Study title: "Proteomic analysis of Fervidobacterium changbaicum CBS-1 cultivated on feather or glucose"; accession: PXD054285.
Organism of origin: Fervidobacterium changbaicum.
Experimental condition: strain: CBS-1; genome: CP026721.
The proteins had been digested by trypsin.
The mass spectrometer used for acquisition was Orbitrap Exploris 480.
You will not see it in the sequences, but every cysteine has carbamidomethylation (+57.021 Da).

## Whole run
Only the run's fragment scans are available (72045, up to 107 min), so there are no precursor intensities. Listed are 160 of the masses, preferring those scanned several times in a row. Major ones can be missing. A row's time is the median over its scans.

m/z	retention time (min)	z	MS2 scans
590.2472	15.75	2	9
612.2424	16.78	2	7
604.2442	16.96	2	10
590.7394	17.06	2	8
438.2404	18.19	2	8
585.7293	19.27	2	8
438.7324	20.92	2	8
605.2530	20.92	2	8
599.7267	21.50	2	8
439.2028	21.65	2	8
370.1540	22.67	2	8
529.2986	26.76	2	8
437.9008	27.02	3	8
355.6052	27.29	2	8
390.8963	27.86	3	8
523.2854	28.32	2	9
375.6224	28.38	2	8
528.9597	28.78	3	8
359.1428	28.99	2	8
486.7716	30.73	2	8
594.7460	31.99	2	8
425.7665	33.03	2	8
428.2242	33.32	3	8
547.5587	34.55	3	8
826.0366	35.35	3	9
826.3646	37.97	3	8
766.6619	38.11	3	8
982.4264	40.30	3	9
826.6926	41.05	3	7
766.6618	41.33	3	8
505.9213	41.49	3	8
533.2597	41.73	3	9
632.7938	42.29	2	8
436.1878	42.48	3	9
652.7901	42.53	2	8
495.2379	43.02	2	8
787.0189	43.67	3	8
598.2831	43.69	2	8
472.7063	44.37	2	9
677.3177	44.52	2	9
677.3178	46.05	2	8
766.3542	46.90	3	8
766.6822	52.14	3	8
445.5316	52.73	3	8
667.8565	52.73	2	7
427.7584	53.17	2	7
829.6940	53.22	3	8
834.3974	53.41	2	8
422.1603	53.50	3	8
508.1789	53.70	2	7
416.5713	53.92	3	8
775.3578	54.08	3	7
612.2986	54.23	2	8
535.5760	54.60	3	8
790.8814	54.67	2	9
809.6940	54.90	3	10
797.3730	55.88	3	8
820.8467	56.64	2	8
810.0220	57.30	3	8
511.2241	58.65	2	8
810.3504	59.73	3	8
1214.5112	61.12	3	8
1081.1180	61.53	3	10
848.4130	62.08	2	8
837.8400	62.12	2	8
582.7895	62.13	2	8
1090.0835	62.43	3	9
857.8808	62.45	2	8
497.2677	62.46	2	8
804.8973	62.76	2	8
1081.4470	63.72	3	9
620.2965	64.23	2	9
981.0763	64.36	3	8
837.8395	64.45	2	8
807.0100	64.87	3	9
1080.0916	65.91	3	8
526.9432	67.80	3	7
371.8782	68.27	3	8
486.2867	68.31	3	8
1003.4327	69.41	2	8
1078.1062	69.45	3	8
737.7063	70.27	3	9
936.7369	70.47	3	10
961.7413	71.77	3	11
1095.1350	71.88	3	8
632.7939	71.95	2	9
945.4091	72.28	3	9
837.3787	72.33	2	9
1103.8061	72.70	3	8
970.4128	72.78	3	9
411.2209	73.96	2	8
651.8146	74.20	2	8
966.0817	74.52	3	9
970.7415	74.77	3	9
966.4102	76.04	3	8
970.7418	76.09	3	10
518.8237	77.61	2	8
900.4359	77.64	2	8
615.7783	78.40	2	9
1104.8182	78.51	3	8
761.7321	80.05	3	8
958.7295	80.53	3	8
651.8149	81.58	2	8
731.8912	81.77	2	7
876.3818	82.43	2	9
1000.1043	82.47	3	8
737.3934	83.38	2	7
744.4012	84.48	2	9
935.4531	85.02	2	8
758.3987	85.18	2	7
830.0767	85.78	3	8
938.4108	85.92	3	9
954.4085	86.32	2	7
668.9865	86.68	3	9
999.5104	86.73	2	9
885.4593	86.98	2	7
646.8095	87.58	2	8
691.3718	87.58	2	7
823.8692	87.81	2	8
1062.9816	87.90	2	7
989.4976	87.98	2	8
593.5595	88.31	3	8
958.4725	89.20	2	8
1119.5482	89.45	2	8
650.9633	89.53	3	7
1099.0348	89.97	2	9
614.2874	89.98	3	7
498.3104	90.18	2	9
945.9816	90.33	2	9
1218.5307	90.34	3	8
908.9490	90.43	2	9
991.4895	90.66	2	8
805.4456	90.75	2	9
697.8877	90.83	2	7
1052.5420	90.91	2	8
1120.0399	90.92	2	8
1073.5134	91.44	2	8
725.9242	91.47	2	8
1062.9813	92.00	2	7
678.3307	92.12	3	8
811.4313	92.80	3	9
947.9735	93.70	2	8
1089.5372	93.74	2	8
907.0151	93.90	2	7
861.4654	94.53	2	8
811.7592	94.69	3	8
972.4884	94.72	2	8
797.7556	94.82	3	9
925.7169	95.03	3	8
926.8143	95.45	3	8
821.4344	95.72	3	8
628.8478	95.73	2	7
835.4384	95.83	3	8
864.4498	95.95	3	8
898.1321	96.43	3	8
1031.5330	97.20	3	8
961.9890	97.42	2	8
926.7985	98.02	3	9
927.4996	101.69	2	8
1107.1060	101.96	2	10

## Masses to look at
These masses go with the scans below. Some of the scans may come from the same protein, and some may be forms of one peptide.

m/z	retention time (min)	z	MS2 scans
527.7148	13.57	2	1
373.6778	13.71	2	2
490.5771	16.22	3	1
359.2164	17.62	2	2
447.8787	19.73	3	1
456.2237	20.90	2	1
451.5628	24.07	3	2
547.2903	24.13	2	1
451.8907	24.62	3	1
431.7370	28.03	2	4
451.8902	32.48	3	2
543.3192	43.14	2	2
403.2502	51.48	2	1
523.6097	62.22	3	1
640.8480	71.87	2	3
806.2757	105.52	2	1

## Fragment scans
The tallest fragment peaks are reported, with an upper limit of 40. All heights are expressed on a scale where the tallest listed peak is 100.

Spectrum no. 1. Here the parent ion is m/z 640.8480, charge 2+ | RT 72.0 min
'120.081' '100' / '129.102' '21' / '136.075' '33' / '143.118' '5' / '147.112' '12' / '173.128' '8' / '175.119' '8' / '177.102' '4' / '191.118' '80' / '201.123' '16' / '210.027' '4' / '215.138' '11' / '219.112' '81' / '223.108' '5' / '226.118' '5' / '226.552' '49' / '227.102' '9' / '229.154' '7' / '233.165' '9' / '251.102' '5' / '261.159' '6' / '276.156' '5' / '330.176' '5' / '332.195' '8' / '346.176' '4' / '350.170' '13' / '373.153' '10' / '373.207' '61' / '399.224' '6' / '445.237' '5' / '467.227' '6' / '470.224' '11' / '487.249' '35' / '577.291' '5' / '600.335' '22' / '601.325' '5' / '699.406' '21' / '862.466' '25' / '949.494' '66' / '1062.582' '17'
Interpretation: AFISYVINPEK (99%)
Protein: NADH-quinone oxidoreductase subunit NuoF (CBS1_03035, A0ABX5QRD5)
Peak annotations: 147.112 (y1); 276.156 (y2); 373.207 (y3); 487.249 (y4); 600.335 (y5); 699.406 (y6); 862.466 (y7); 949.494 (y8); 1062.582 (y9); 219.112 (b2); 332.195 (b3); 129.102 (y1-H2O); 470.224 (y4-NH3); 191.118 (a2); 173.128 (int IS-CO); 201.123 (int IS); 223.108 (int SY-CO); 227.102 (int PE); 233.165 (int FI-CO); 251.102 (int SY); 261.159 (int FI); 350.170 (int SYV); 120.081 (immonium F); 136.075 (immonium Y)

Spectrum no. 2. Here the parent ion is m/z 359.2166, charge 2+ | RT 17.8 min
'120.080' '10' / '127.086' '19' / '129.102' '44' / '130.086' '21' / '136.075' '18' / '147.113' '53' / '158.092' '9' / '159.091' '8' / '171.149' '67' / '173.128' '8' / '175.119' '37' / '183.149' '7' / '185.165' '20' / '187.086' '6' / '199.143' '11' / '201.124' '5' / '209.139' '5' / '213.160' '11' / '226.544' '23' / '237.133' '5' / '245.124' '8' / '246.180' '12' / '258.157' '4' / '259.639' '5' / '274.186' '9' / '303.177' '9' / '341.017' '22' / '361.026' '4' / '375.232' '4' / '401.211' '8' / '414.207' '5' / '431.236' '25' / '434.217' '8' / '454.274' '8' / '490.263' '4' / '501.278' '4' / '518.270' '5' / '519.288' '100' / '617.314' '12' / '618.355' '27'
Interpretation: VVGSISR (95%)
Protein: NADH-quinone oxidoreductase subunit NuoF (CBS1_03035, A0ABX5QRD5)
Peak annotations: 175.119 (y1); 375.232 (y3); 519.288 (y5); 618.355 (y6); 199.143 (b2); 158.092 (y1-NH3); 245.124 (y2-NH3); 501.278 (y5-H2O); 171.149 (a2)

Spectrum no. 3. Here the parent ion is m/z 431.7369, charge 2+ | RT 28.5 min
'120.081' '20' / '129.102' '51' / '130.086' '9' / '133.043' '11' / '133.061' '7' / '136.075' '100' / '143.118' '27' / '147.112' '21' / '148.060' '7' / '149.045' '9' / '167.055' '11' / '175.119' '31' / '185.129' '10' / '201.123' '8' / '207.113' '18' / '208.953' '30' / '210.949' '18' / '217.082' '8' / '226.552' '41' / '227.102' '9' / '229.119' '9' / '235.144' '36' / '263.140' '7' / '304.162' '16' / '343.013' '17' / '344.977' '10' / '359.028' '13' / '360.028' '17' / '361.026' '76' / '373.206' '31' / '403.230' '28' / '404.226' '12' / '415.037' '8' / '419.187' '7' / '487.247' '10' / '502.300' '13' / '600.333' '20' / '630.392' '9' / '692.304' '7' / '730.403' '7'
Relative to scan 1, this peptide measures about 418.22 Da lighter. Shared peaks include that scan's y1, y3, y4 and y5.
Interpretation: YVINPEK (95%)
Protein: NADH-quinone oxidoreductase subunit NuoF (CBS1_03035, A0ABX5QRD5)
Peak annotations: 147.112 (y1); 373.206 (y3); 487.247 (y4); 600.333 (y5); 263.140 (b2); 129.102 (y1-H2O); 130.086 (y1-NH3); 235.144 (a2); 136.075 (immonium Y)

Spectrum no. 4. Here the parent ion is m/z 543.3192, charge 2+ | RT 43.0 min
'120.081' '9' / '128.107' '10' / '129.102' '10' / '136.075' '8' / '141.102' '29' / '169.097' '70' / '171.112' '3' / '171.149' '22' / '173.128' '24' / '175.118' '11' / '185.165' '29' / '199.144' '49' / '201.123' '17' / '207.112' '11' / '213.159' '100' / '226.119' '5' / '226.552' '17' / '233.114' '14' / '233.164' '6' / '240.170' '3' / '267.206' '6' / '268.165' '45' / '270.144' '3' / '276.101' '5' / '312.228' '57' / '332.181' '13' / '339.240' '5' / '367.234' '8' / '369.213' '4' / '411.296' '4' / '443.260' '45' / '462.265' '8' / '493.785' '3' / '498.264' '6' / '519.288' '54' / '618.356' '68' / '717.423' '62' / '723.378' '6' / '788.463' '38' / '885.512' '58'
Compared with scan 2, this peptide measures about 368.21 Da heavier. The peaks in common include scan 2's y1, y5 and y6.
Interpretation: VTPAVVGSISR (99%)
Protein: NADH-quinone oxidoreductase subunit NuoF (CBS1_03035, A0ABX5QRD5)
Peak annotations: 175.118 (y1); 462.265 (y4); 519.288 (y5); 618.356 (y6); 717.423 (y7); 788.463 (y8); 885.512 (y9); 443.260 (y9++); 493.785 (y10++); 201.123 (b2); 369.213 (b4); 173.128 (a2); 141.102 (int PA-CO); 169.097 (int PA); 171.112 (int AV); 171.149 (int VV-CO); 199.144 (int VV); 268.165 (int PAV); 270.144 (int TPA); 367.234 (int PAVV)

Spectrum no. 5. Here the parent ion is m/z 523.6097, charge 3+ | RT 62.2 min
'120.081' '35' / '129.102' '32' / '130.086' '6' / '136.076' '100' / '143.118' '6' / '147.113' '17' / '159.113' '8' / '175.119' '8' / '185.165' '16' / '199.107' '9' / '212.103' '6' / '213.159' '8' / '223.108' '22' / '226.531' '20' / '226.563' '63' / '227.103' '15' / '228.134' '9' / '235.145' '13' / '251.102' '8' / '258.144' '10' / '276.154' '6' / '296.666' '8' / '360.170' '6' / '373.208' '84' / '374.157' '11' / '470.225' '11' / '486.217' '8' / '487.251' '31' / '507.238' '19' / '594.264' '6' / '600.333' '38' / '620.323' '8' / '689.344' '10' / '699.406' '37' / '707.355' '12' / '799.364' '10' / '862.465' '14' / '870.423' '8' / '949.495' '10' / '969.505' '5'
Compared with scan 1, the neutral mass is about 288.13 Da heavier. The peaks in common include that scan's y1, y2, y3, y4, y5, y6, y7 and y8. Shifted by that mass: that scan's b2 to 507.238 (b4 here), b3 to 620.323 (b5 here).
Interpretation: CKAFISYVINPEK (99%)
Protein: NADH-quinone oxidoreductase subunit NuoF (CBS1_03035, A0ABX5QRD5)
Peak annotations: 147.113 (y1); 276.154 (y2); 373.208 (y3); 487.251 (y4); 600.333 (y5); 699.406 (y6); 862.465 (y7); 949.495 (y8); 360.170 (b3); 507.238 (b4); 620.323 (b5); 707.355 (b6); 870.423 (b7); 129.102 (y1-H2O); 130.086 (y1-NH3); 258.144 (y2-H2O); 470.225 (y4-NH3); 689.344 (b6-H2O); 185.165 (int VI-CO); 199.107 (int PE-CO); 212.103 (int NP); 213.159 (int VI); 223.108 (int SY-CO); 227.103 (int PE); 228.134 (int IN); 251.102 (int SY); 120.081 (immonium F); 136.076 (immonium Y)

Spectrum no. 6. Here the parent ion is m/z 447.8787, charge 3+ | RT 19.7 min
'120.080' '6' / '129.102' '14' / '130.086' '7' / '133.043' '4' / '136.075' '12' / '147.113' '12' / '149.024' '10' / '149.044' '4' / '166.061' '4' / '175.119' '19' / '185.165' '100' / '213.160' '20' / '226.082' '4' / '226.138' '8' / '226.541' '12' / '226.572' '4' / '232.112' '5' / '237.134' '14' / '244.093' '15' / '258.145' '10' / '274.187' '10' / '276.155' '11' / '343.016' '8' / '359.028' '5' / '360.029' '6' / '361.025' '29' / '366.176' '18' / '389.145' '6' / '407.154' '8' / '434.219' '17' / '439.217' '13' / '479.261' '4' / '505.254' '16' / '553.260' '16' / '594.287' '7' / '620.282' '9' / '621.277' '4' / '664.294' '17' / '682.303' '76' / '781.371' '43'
Interpretation: VHEIDQDACVR (99%)
Protein: NADH-quinone oxidoreductase subunit NuoF (CBS1_03035, A0ABX5QRD5)
Peak annotations: 175.119 (y1); 274.187 (y2); 434.219 (y3); 505.254 (y4); 620.282 (y5); 237.134 (b2); 366.176 (b3); 479.261 (b4); 594.287 (b5); 133.043 (immonium C(cam))

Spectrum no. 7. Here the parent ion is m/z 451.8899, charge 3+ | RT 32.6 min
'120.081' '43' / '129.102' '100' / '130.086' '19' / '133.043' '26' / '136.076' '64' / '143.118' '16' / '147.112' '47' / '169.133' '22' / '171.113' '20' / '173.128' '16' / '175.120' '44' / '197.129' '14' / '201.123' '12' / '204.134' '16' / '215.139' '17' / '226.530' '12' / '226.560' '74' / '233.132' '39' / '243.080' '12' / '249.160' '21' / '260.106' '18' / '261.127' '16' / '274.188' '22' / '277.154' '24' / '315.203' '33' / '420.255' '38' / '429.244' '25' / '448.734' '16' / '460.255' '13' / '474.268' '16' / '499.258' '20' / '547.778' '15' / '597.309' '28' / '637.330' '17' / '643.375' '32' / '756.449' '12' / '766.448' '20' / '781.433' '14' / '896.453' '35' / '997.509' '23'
Interpretation: VCPTN[Deamidated]AIHGEVR (99%)
Protein: NADH-quinone oxidoreductase subunit NuoF (CBS1_03035, A0ABX5QRD5)
Peak annotations: 175.120 (y1); 274.188 (y2); 460.255 (y4); 597.309 (y5); 781.433 (y7); 896.453 (y8); 448.734 (y8++); 997.509 (y9); 499.258 (y9++); 547.778 (y10++); 260.106 (b2); 133.043 (immonium C(cam))

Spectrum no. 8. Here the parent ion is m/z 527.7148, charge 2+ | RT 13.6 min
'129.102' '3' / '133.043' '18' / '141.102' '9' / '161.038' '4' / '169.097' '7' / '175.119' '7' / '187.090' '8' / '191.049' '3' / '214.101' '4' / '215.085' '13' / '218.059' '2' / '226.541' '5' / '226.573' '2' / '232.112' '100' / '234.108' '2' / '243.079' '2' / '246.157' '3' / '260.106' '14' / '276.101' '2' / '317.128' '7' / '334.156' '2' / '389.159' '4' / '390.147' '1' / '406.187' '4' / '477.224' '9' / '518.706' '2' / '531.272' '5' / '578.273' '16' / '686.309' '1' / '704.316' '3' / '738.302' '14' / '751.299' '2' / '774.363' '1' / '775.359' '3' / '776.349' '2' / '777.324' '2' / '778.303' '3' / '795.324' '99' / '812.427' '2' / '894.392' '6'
Interpretation: CVGCTACAR (99%)
Protein: NADH-quinone oxidoreductase subunit NuoF (CBS1_03035, A0ABX5QRD5)
Peak annotations: 175.119 (y1); 246.157 (y2); 406.187 (y3); 477.224 (y4); 578.273 (y5); 738.302 (y6); 795.324 (y7); 894.392 (y8); 260.106 (b2); 317.128 (b3); 389.159 (y3-NH3); 778.303 (y7-NH3); 133.043 (a1); 232.112 (a2); 518.706 (parent-H2O++); 218.059 (int GC); 390.147 (int GCTA)

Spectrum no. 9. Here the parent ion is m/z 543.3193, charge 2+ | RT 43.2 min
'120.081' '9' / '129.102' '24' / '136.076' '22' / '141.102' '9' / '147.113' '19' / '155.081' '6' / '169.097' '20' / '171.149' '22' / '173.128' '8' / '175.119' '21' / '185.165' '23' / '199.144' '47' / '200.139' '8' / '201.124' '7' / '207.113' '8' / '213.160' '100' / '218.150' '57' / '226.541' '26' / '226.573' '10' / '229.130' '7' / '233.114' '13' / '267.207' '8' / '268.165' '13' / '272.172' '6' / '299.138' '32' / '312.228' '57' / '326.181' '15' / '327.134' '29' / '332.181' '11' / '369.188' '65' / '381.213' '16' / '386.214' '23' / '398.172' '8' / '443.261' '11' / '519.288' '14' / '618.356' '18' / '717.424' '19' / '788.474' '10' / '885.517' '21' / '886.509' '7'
The same precursor as scan 4 and at about the same time. Shared peaks include that scan's b2, y1, y5, y6, y7, y9 and y9++.
Interpretation: VTPAVVGSISR (99%)
Protein: NADH-quinone oxidoreductase subunit NuoF (CBS1_03035, A0ABX5QRD5)
Peak annotations: 175.119 (y1); 519.288 (y5); 618.356 (y6); 717.424 (y7); 885.517 (y9); 443.261 (y9++); 201.124 (b2); 173.128 (a2)

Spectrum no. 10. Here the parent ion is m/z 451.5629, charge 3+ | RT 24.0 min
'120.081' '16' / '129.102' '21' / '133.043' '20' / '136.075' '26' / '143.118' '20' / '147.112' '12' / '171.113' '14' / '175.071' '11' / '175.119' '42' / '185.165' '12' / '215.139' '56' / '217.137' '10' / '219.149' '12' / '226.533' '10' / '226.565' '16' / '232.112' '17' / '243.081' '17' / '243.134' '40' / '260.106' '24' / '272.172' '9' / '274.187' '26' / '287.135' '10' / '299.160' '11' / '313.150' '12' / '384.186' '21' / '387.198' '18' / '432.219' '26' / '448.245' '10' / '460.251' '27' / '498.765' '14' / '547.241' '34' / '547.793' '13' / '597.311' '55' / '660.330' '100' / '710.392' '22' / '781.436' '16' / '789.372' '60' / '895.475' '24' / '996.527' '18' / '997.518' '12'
Relative to scan 7, the neutral mass is about 0.98 Da lighter. The peaks in common include scan 7's b2, y1, y2, y4, y5 and y7. Moved by the same mass, divided by the ion's charge: that scan's y8 to 895.475, y8++ to 448.245, y9 to 996.527, y9++ to 498.765.
Interpretation: VCPTNAIHGEVR (99%)
Protein: NADH-quinone oxidoreductase subunit NuoF (CBS1_03035, A0ABX5QRD5)
Peak annotations: 175.119 (y1); 274.187 (y2); 460.251 (y4); 597.311 (y5); 299.160 (y5++); 710.392 (y6); 781.436 (y7); 895.475 (y8); 448.245 (y8++); 996.527 (y9); 498.765 (y9++); 260.106 (b2); 232.112 (a2); 287.135 (int TNA); 313.150 (int PTN); 384.186 (int PTNA); 133.043 (immonium C(cam))

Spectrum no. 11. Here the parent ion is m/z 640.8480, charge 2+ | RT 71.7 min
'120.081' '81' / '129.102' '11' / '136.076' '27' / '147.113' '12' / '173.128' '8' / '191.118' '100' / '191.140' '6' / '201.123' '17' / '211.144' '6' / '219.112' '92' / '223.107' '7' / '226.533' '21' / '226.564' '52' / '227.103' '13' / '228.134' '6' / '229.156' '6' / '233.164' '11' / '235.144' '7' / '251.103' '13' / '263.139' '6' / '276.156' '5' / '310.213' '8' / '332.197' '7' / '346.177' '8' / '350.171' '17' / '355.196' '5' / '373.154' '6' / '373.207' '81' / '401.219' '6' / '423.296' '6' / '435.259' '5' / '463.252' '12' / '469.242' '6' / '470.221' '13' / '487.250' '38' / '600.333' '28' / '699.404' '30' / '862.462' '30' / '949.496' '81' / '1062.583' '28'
Same precursor as scan 1 and at about the same time. Recurring here: that scan's y2, y3, y4, y5, y6, y7, y8 and y9.
Interpretation: AFISYVINPEK (99%)
Protein: NADH-quinone oxidoreductase subunit NuoF (CBS1_03035, A0ABX5QRD5)
Peak annotations: 147.113 (y1); 276.156 (y2); 373.207 (y3); 487.250 (y4); 600.333 (y5); 699.404 (y6); 862.462 (y7); 949.496 (y8); 1062.583 (y9); 219.112 (b2); 332.197 (b3); 129.102 (y1-H2O); 355.196 (y3-H2O); 469.242 (y4-H2O); 470.221 (y4-NH3); 401.219 (b4-H2O); 191.118 (a2); 173.128 (int IS-CO); 201.123 (int IS); 223.107 (int SY-CO); 227.103 (int PE); 228.134 (int IN); 235.144 (int YV-CO); 251.103 (int SY); 263.139 (int YV); 350.171 (int SYV); 463.252 (int ISYV); 120.081 (immonium F); 136.076 (immonium Y)

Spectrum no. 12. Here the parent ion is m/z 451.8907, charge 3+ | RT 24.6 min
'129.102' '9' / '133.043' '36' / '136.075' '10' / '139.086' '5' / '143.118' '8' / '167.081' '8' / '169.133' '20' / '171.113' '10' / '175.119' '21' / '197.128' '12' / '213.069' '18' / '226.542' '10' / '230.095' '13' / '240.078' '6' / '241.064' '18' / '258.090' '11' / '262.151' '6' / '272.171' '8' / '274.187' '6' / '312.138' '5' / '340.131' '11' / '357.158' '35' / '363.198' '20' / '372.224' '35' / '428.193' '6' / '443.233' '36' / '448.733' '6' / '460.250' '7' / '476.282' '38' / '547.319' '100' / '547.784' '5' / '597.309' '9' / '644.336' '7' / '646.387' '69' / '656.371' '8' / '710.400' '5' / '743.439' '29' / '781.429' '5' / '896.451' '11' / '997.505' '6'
Same precursor as scan 7, but 8 min earlier. Recurring here: that scan's y2, y4, y5, y7, y8, y8++, y9 and y10++.
Interpretation: VCPTN[Deamidated]AIHGEVR (99%)
Protein: NADH-quinone oxidoreductase subunit NuoF (CBS1_03035, A0ABX5QRD5)
Peak annotations: 175.119 (y1); 274.187 (y2); 460.250 (y4); 597.309 (y5); 781.429 (y7); 896.451 (y8); 448.733 (y8++); 997.505 (y9); 547.784 (y10++); 357.158 (b3); 133.043 (immonium C(cam))

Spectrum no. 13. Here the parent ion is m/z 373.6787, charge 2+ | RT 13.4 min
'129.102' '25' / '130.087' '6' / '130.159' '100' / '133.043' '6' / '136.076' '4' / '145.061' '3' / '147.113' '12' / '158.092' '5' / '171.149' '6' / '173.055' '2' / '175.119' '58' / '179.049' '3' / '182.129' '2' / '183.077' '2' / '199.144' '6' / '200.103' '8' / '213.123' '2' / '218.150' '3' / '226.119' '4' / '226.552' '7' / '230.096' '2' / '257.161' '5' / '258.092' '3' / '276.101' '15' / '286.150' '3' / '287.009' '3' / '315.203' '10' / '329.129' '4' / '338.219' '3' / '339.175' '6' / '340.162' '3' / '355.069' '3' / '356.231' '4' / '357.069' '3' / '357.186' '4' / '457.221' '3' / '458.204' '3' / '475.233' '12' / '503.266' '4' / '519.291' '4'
Interpretation: DGVCPAK (90%)
Protein: NADH-quinone oxidoreductase subunit NuoF (CBS1_03035, A0ABX5QRD5)
Peak annotations: 147.113 (y1); 218.150 (y2); 315.203 (y3); 475.233 (y4); 173.055 (b2); 129.102 (y1-H2O); 130.087 (y1-NH3); 457.221 (y4-H2O); 458.204 (y4-NH3); 145.061 (a2); 133.043 (immonium C(cam))

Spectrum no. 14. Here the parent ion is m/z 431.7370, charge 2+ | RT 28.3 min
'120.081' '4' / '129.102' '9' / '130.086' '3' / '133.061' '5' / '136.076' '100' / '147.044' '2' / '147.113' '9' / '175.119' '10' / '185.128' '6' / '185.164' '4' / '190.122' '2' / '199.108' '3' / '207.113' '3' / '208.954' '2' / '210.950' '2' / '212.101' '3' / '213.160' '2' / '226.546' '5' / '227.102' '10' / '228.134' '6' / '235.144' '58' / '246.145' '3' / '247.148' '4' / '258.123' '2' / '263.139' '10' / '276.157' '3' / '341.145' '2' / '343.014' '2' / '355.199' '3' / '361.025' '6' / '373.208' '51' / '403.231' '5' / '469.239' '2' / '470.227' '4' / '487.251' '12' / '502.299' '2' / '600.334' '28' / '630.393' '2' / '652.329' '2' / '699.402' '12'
The same precursor as scan 3 and at about the same time. The peaks in common include scan 3's b2, y1, y3, y4 and y5.
Interpretation: YVINPEK (99%)
Protein: NADH-quinone oxidoreductase subunit NuoF (CBS1_03035, A0ABX5QRD5)
Peak annotations: 147.113 (y1); 276.157 (y2); 373.208 (y3); 487.251 (y4); 600.334 (y5); 699.402 (y6); 263.139 (b2); 129.102 (y1-H2O); 130.086 (y1-NH3); 355.199 (y3-H2O); 469.239 (y4-H2O); 470.227 (y4-NH3); 235.144 (a2); 185.164 (int VI-CO); 199.108 (int PE-CO); 212.101 (int NP); 213.160 (int VI); 227.102 (int PE); 228.134 (int IN); 341.145 (int NPE); 136.076 (immonium Y)

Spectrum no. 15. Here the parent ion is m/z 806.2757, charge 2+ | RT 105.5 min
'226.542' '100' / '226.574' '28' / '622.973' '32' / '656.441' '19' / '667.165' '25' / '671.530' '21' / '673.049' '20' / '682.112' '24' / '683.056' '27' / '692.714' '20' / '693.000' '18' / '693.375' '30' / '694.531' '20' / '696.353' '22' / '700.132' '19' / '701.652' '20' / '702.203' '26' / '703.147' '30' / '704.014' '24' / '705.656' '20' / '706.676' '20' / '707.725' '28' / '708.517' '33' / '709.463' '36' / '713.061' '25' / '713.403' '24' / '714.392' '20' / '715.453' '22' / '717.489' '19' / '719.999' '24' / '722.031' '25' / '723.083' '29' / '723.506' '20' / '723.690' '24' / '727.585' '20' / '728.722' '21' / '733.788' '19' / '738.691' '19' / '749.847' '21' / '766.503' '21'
Interpretation: not identified

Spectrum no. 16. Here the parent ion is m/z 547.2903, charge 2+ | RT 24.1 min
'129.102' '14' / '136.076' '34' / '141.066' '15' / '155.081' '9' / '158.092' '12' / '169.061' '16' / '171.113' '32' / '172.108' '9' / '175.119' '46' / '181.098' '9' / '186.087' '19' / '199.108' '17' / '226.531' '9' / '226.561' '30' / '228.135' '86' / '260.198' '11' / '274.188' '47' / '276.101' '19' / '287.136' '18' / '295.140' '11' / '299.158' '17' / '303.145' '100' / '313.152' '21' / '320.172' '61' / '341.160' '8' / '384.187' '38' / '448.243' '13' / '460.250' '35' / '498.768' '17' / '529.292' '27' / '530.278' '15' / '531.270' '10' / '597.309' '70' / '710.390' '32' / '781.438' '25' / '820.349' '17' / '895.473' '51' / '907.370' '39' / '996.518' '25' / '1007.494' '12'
Compared with scan 10, the neutral mass is about 259.10 Da lighter. Recurring here: that scan's y5, y5++, y6, y7, y8, y8++, y9 and y9++.
Interpretation: PTNAIHGEVR (99%)
Protein: NADH-quinone oxidoreductase subunit NuoF (CBS1_03035, A0ABX5QRD5)
Peak annotations: 175.119 (y1); 274.188 (y2); 460.250 (y4); 597.309 (y5); 299.158 (y5++); 710.390 (y6); 781.438 (y7); 895.473 (y8); 448.243 (y8++); 996.518 (y9); 498.768 (y9++); 199.108 (b2); 313.152 (b3); 384.187 (b4); 158.092 (y1-NH3); 181.098 (b2-H2O); 295.140 (b3-H2O); 171.113 (a2); 186.087 (int NA); 287.136 (int TNA)

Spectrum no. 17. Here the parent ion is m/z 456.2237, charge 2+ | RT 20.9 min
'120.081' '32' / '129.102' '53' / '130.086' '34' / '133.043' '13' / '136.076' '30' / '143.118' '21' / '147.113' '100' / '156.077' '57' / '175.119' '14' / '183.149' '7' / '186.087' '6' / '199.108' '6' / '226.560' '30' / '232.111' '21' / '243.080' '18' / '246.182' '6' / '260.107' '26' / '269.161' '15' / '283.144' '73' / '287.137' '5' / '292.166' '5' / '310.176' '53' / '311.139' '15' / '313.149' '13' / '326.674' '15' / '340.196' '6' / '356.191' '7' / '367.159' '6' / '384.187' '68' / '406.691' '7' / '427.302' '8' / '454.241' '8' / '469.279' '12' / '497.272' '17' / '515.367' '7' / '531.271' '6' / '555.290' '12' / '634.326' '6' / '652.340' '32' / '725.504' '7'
Relative to scan 10, the neutral mass is about 441.23 Da lighter. Recurring here: scan 10's b2. Moved by the same mass: that scan's y5 to 156.077 (y1 here), y6 to 269.161 (y2 here), y7 to 340.196 (y3 here), y8 to 454.241 (y4 here), y9 to 555.290 (y5 here).
Interpretation: VCPTNAIH (99%)
Protein: NADH-quinone oxidoreductase subunit NuoF (CBS1_03035, A0ABX5QRD5)
Peak annotations: 156.077 (y1); 269.161 (y2); 340.196 (y3); 454.241 (y4); 555.290 (y5); 652.340 (y6); 326.674 (y6++); 406.691 (y7++); 260.107 (b2); 634.326 (y6-H2O); 232.111 (a2); 287.137 (int TNA); 313.149 (int PTN); 384.187 (int PTNA); 497.272 (int PTNAI); 133.043 (immonium C(cam))

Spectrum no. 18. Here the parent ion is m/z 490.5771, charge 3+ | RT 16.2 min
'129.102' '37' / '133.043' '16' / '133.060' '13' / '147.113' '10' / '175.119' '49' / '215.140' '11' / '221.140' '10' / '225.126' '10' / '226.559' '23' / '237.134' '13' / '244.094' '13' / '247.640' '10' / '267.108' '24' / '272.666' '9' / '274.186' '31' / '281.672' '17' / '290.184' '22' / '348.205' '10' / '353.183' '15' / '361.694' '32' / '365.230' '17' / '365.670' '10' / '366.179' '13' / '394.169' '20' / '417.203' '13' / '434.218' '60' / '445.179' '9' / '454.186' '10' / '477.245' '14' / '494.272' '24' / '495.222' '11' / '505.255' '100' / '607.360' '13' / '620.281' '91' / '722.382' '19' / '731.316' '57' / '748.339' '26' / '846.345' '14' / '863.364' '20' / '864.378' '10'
Against scan 6, the neutral mass is about 128.10 Da heavier. Shared peaks include scan 6's y1, y2, y3, y4 and y5. Shifted by that mass: scan 6's b2 to 365.230 (b3 here), b3 to 494.272 (b4 here), b4 to 607.360 (b5 here), b5 to 722.382 (b6 here).
Interpretation: KVHEIDQDACVR (99%)
Protein: NADH-quinone oxidoreductase subunit NuoF (CBS1_03035, A0ABX5QRD5)
Peak annotations: 175.119 (y1); 274.186 (y2); 434.218 (y3); 505.255 (y4); 620.281 (y5); 748.339 (y6); 863.364 (y7); 365.230 (b3); 494.272 (b4); 247.640 (b4++); 607.360 (b5); 722.382 (b6); 361.694 (b6++); 731.316 (y6-NH3); 365.670 (y6-H2O++); 846.345 (y7-NH3); 348.205 (b3-NH3); 477.245 (b4-NH3); 353.183 (b6-NH3++); 237.134 (int VH); 244.094 (int DQ); 267.108 (int HE); 366.179 (int VHE); 495.222 (int HEID); 133.043 (immonium C(cam))

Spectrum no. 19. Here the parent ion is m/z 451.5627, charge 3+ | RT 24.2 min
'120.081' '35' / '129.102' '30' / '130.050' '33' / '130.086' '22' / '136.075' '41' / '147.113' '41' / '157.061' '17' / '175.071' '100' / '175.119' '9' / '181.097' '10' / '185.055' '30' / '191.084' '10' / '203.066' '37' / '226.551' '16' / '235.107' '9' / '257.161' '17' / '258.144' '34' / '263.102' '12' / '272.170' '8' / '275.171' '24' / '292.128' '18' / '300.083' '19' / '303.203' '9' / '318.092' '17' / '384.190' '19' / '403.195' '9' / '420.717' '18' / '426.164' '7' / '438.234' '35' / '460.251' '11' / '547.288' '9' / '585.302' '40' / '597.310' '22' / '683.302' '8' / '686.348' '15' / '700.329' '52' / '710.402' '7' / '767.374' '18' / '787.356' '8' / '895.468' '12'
Same precursor as scan 10 and at about the same time. Shared peaks include scan 10's y1, y4, y5, y6 and y8.
Interpretation: VCPTNAIHGEVR (90%)
Protein: NADH-quinone oxidoreductase subunit NuoF (CBS1_03035, A0ABX5QRD5)
Peak annotations: 175.119 (y1); 460.251 (y4); 597.310 (y5); 710.402 (y6); 895.468 (y8); 547.288 (y10++); 257.161 (y2-NH3)
Likely co-fragmented peptide: DSDFYQK [z=2] - 147.113 (y1); 203.066 (b2); 275.171 (y2); 318.092 (b3); 438.234 (y3); 585.302 (y4); 700.329 (y5); 787.356 (y6)

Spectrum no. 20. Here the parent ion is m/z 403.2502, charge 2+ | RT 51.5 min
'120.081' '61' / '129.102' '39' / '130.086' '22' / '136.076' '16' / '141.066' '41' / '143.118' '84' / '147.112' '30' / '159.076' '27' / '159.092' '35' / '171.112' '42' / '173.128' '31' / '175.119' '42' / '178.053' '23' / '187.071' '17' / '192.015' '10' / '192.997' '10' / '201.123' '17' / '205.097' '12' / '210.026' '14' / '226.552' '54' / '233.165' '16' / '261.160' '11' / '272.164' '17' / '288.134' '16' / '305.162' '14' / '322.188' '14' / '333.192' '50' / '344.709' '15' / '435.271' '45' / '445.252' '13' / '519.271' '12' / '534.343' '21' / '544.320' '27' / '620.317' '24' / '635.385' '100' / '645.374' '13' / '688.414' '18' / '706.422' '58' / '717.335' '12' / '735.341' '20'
Interpretation: none found

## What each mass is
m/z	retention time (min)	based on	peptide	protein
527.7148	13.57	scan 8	CVGCTACAR	NADH-quinone oxidoreductase subunit NuoF (A0ABX5QRD5)
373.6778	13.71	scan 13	DGVCPAK	NADH-quinone oxidoreductase subunit NuoF (A0ABX5QRD5)
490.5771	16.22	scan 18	KVHEIDQDACVR	NADH-quinone oxidoreductase subunit NuoF (A0ABX5QRD5)
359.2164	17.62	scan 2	VVGSISR	NADH-quinone oxidoreductase subunit NuoF (A0ABX5QRD5)
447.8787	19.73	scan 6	VHEIDQDACVR	NADH-quinone oxidoreductase subunit NuoF (A0ABX5QRD5)
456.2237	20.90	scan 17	VCPTNAIH	NADH-quinone oxidoreductase subunit NuoF (A0ABX5QRD5)
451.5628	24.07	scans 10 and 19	VCPTNAIHGEVR	NADH-quinone oxidoreductase subunit NuoF (A0ABX5QRD5)
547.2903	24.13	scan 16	PTNAIHGEVR	NADH-quinone oxidoreductase subunit NuoF (A0ABX5QRD5)
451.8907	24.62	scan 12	VCPTN[Deamidated]AIHGEVR	NADH-quinone oxidoreductase subunit NuoF (A0ABX5QRD5)
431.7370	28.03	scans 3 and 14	YVINPEK	NADH-quinone oxidoreductase subunit NuoF (A0ABX5QRD5)
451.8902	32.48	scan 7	VCPTN[Deamidated]AIHGEVR	NADH-quinone oxidoreductase subunit NuoF (A0ABX5QRD5)
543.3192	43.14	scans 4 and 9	VTPAVVGSISR	NADH-quinone oxidoreductase subunit NuoF (A0ABX5QRD5)
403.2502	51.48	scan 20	unlabelled	-
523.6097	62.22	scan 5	CKAFISYVINPEK	NADH-quinone oxidoreductase subunit NuoF (A0ABX5QRD5)
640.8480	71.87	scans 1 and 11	AFISYVINPEK	NADH-quinone oxidoreductase subunit NuoF (A0ABX5QRD5)
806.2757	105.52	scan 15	unlabelled	-

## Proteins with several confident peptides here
- Scans 1, 2, 3, 4, 5, 6, 7, 8, 9, 10, 11, 12, 13, 14, 16, 17, 18 and 19: 12 peptides of NADH-quinone oxidoreductase subunit NuoF (CBS1_03035, A0ABX5QRD5). These scans cover residues 530-536, 538-583 and 599-609 of its 609 residues.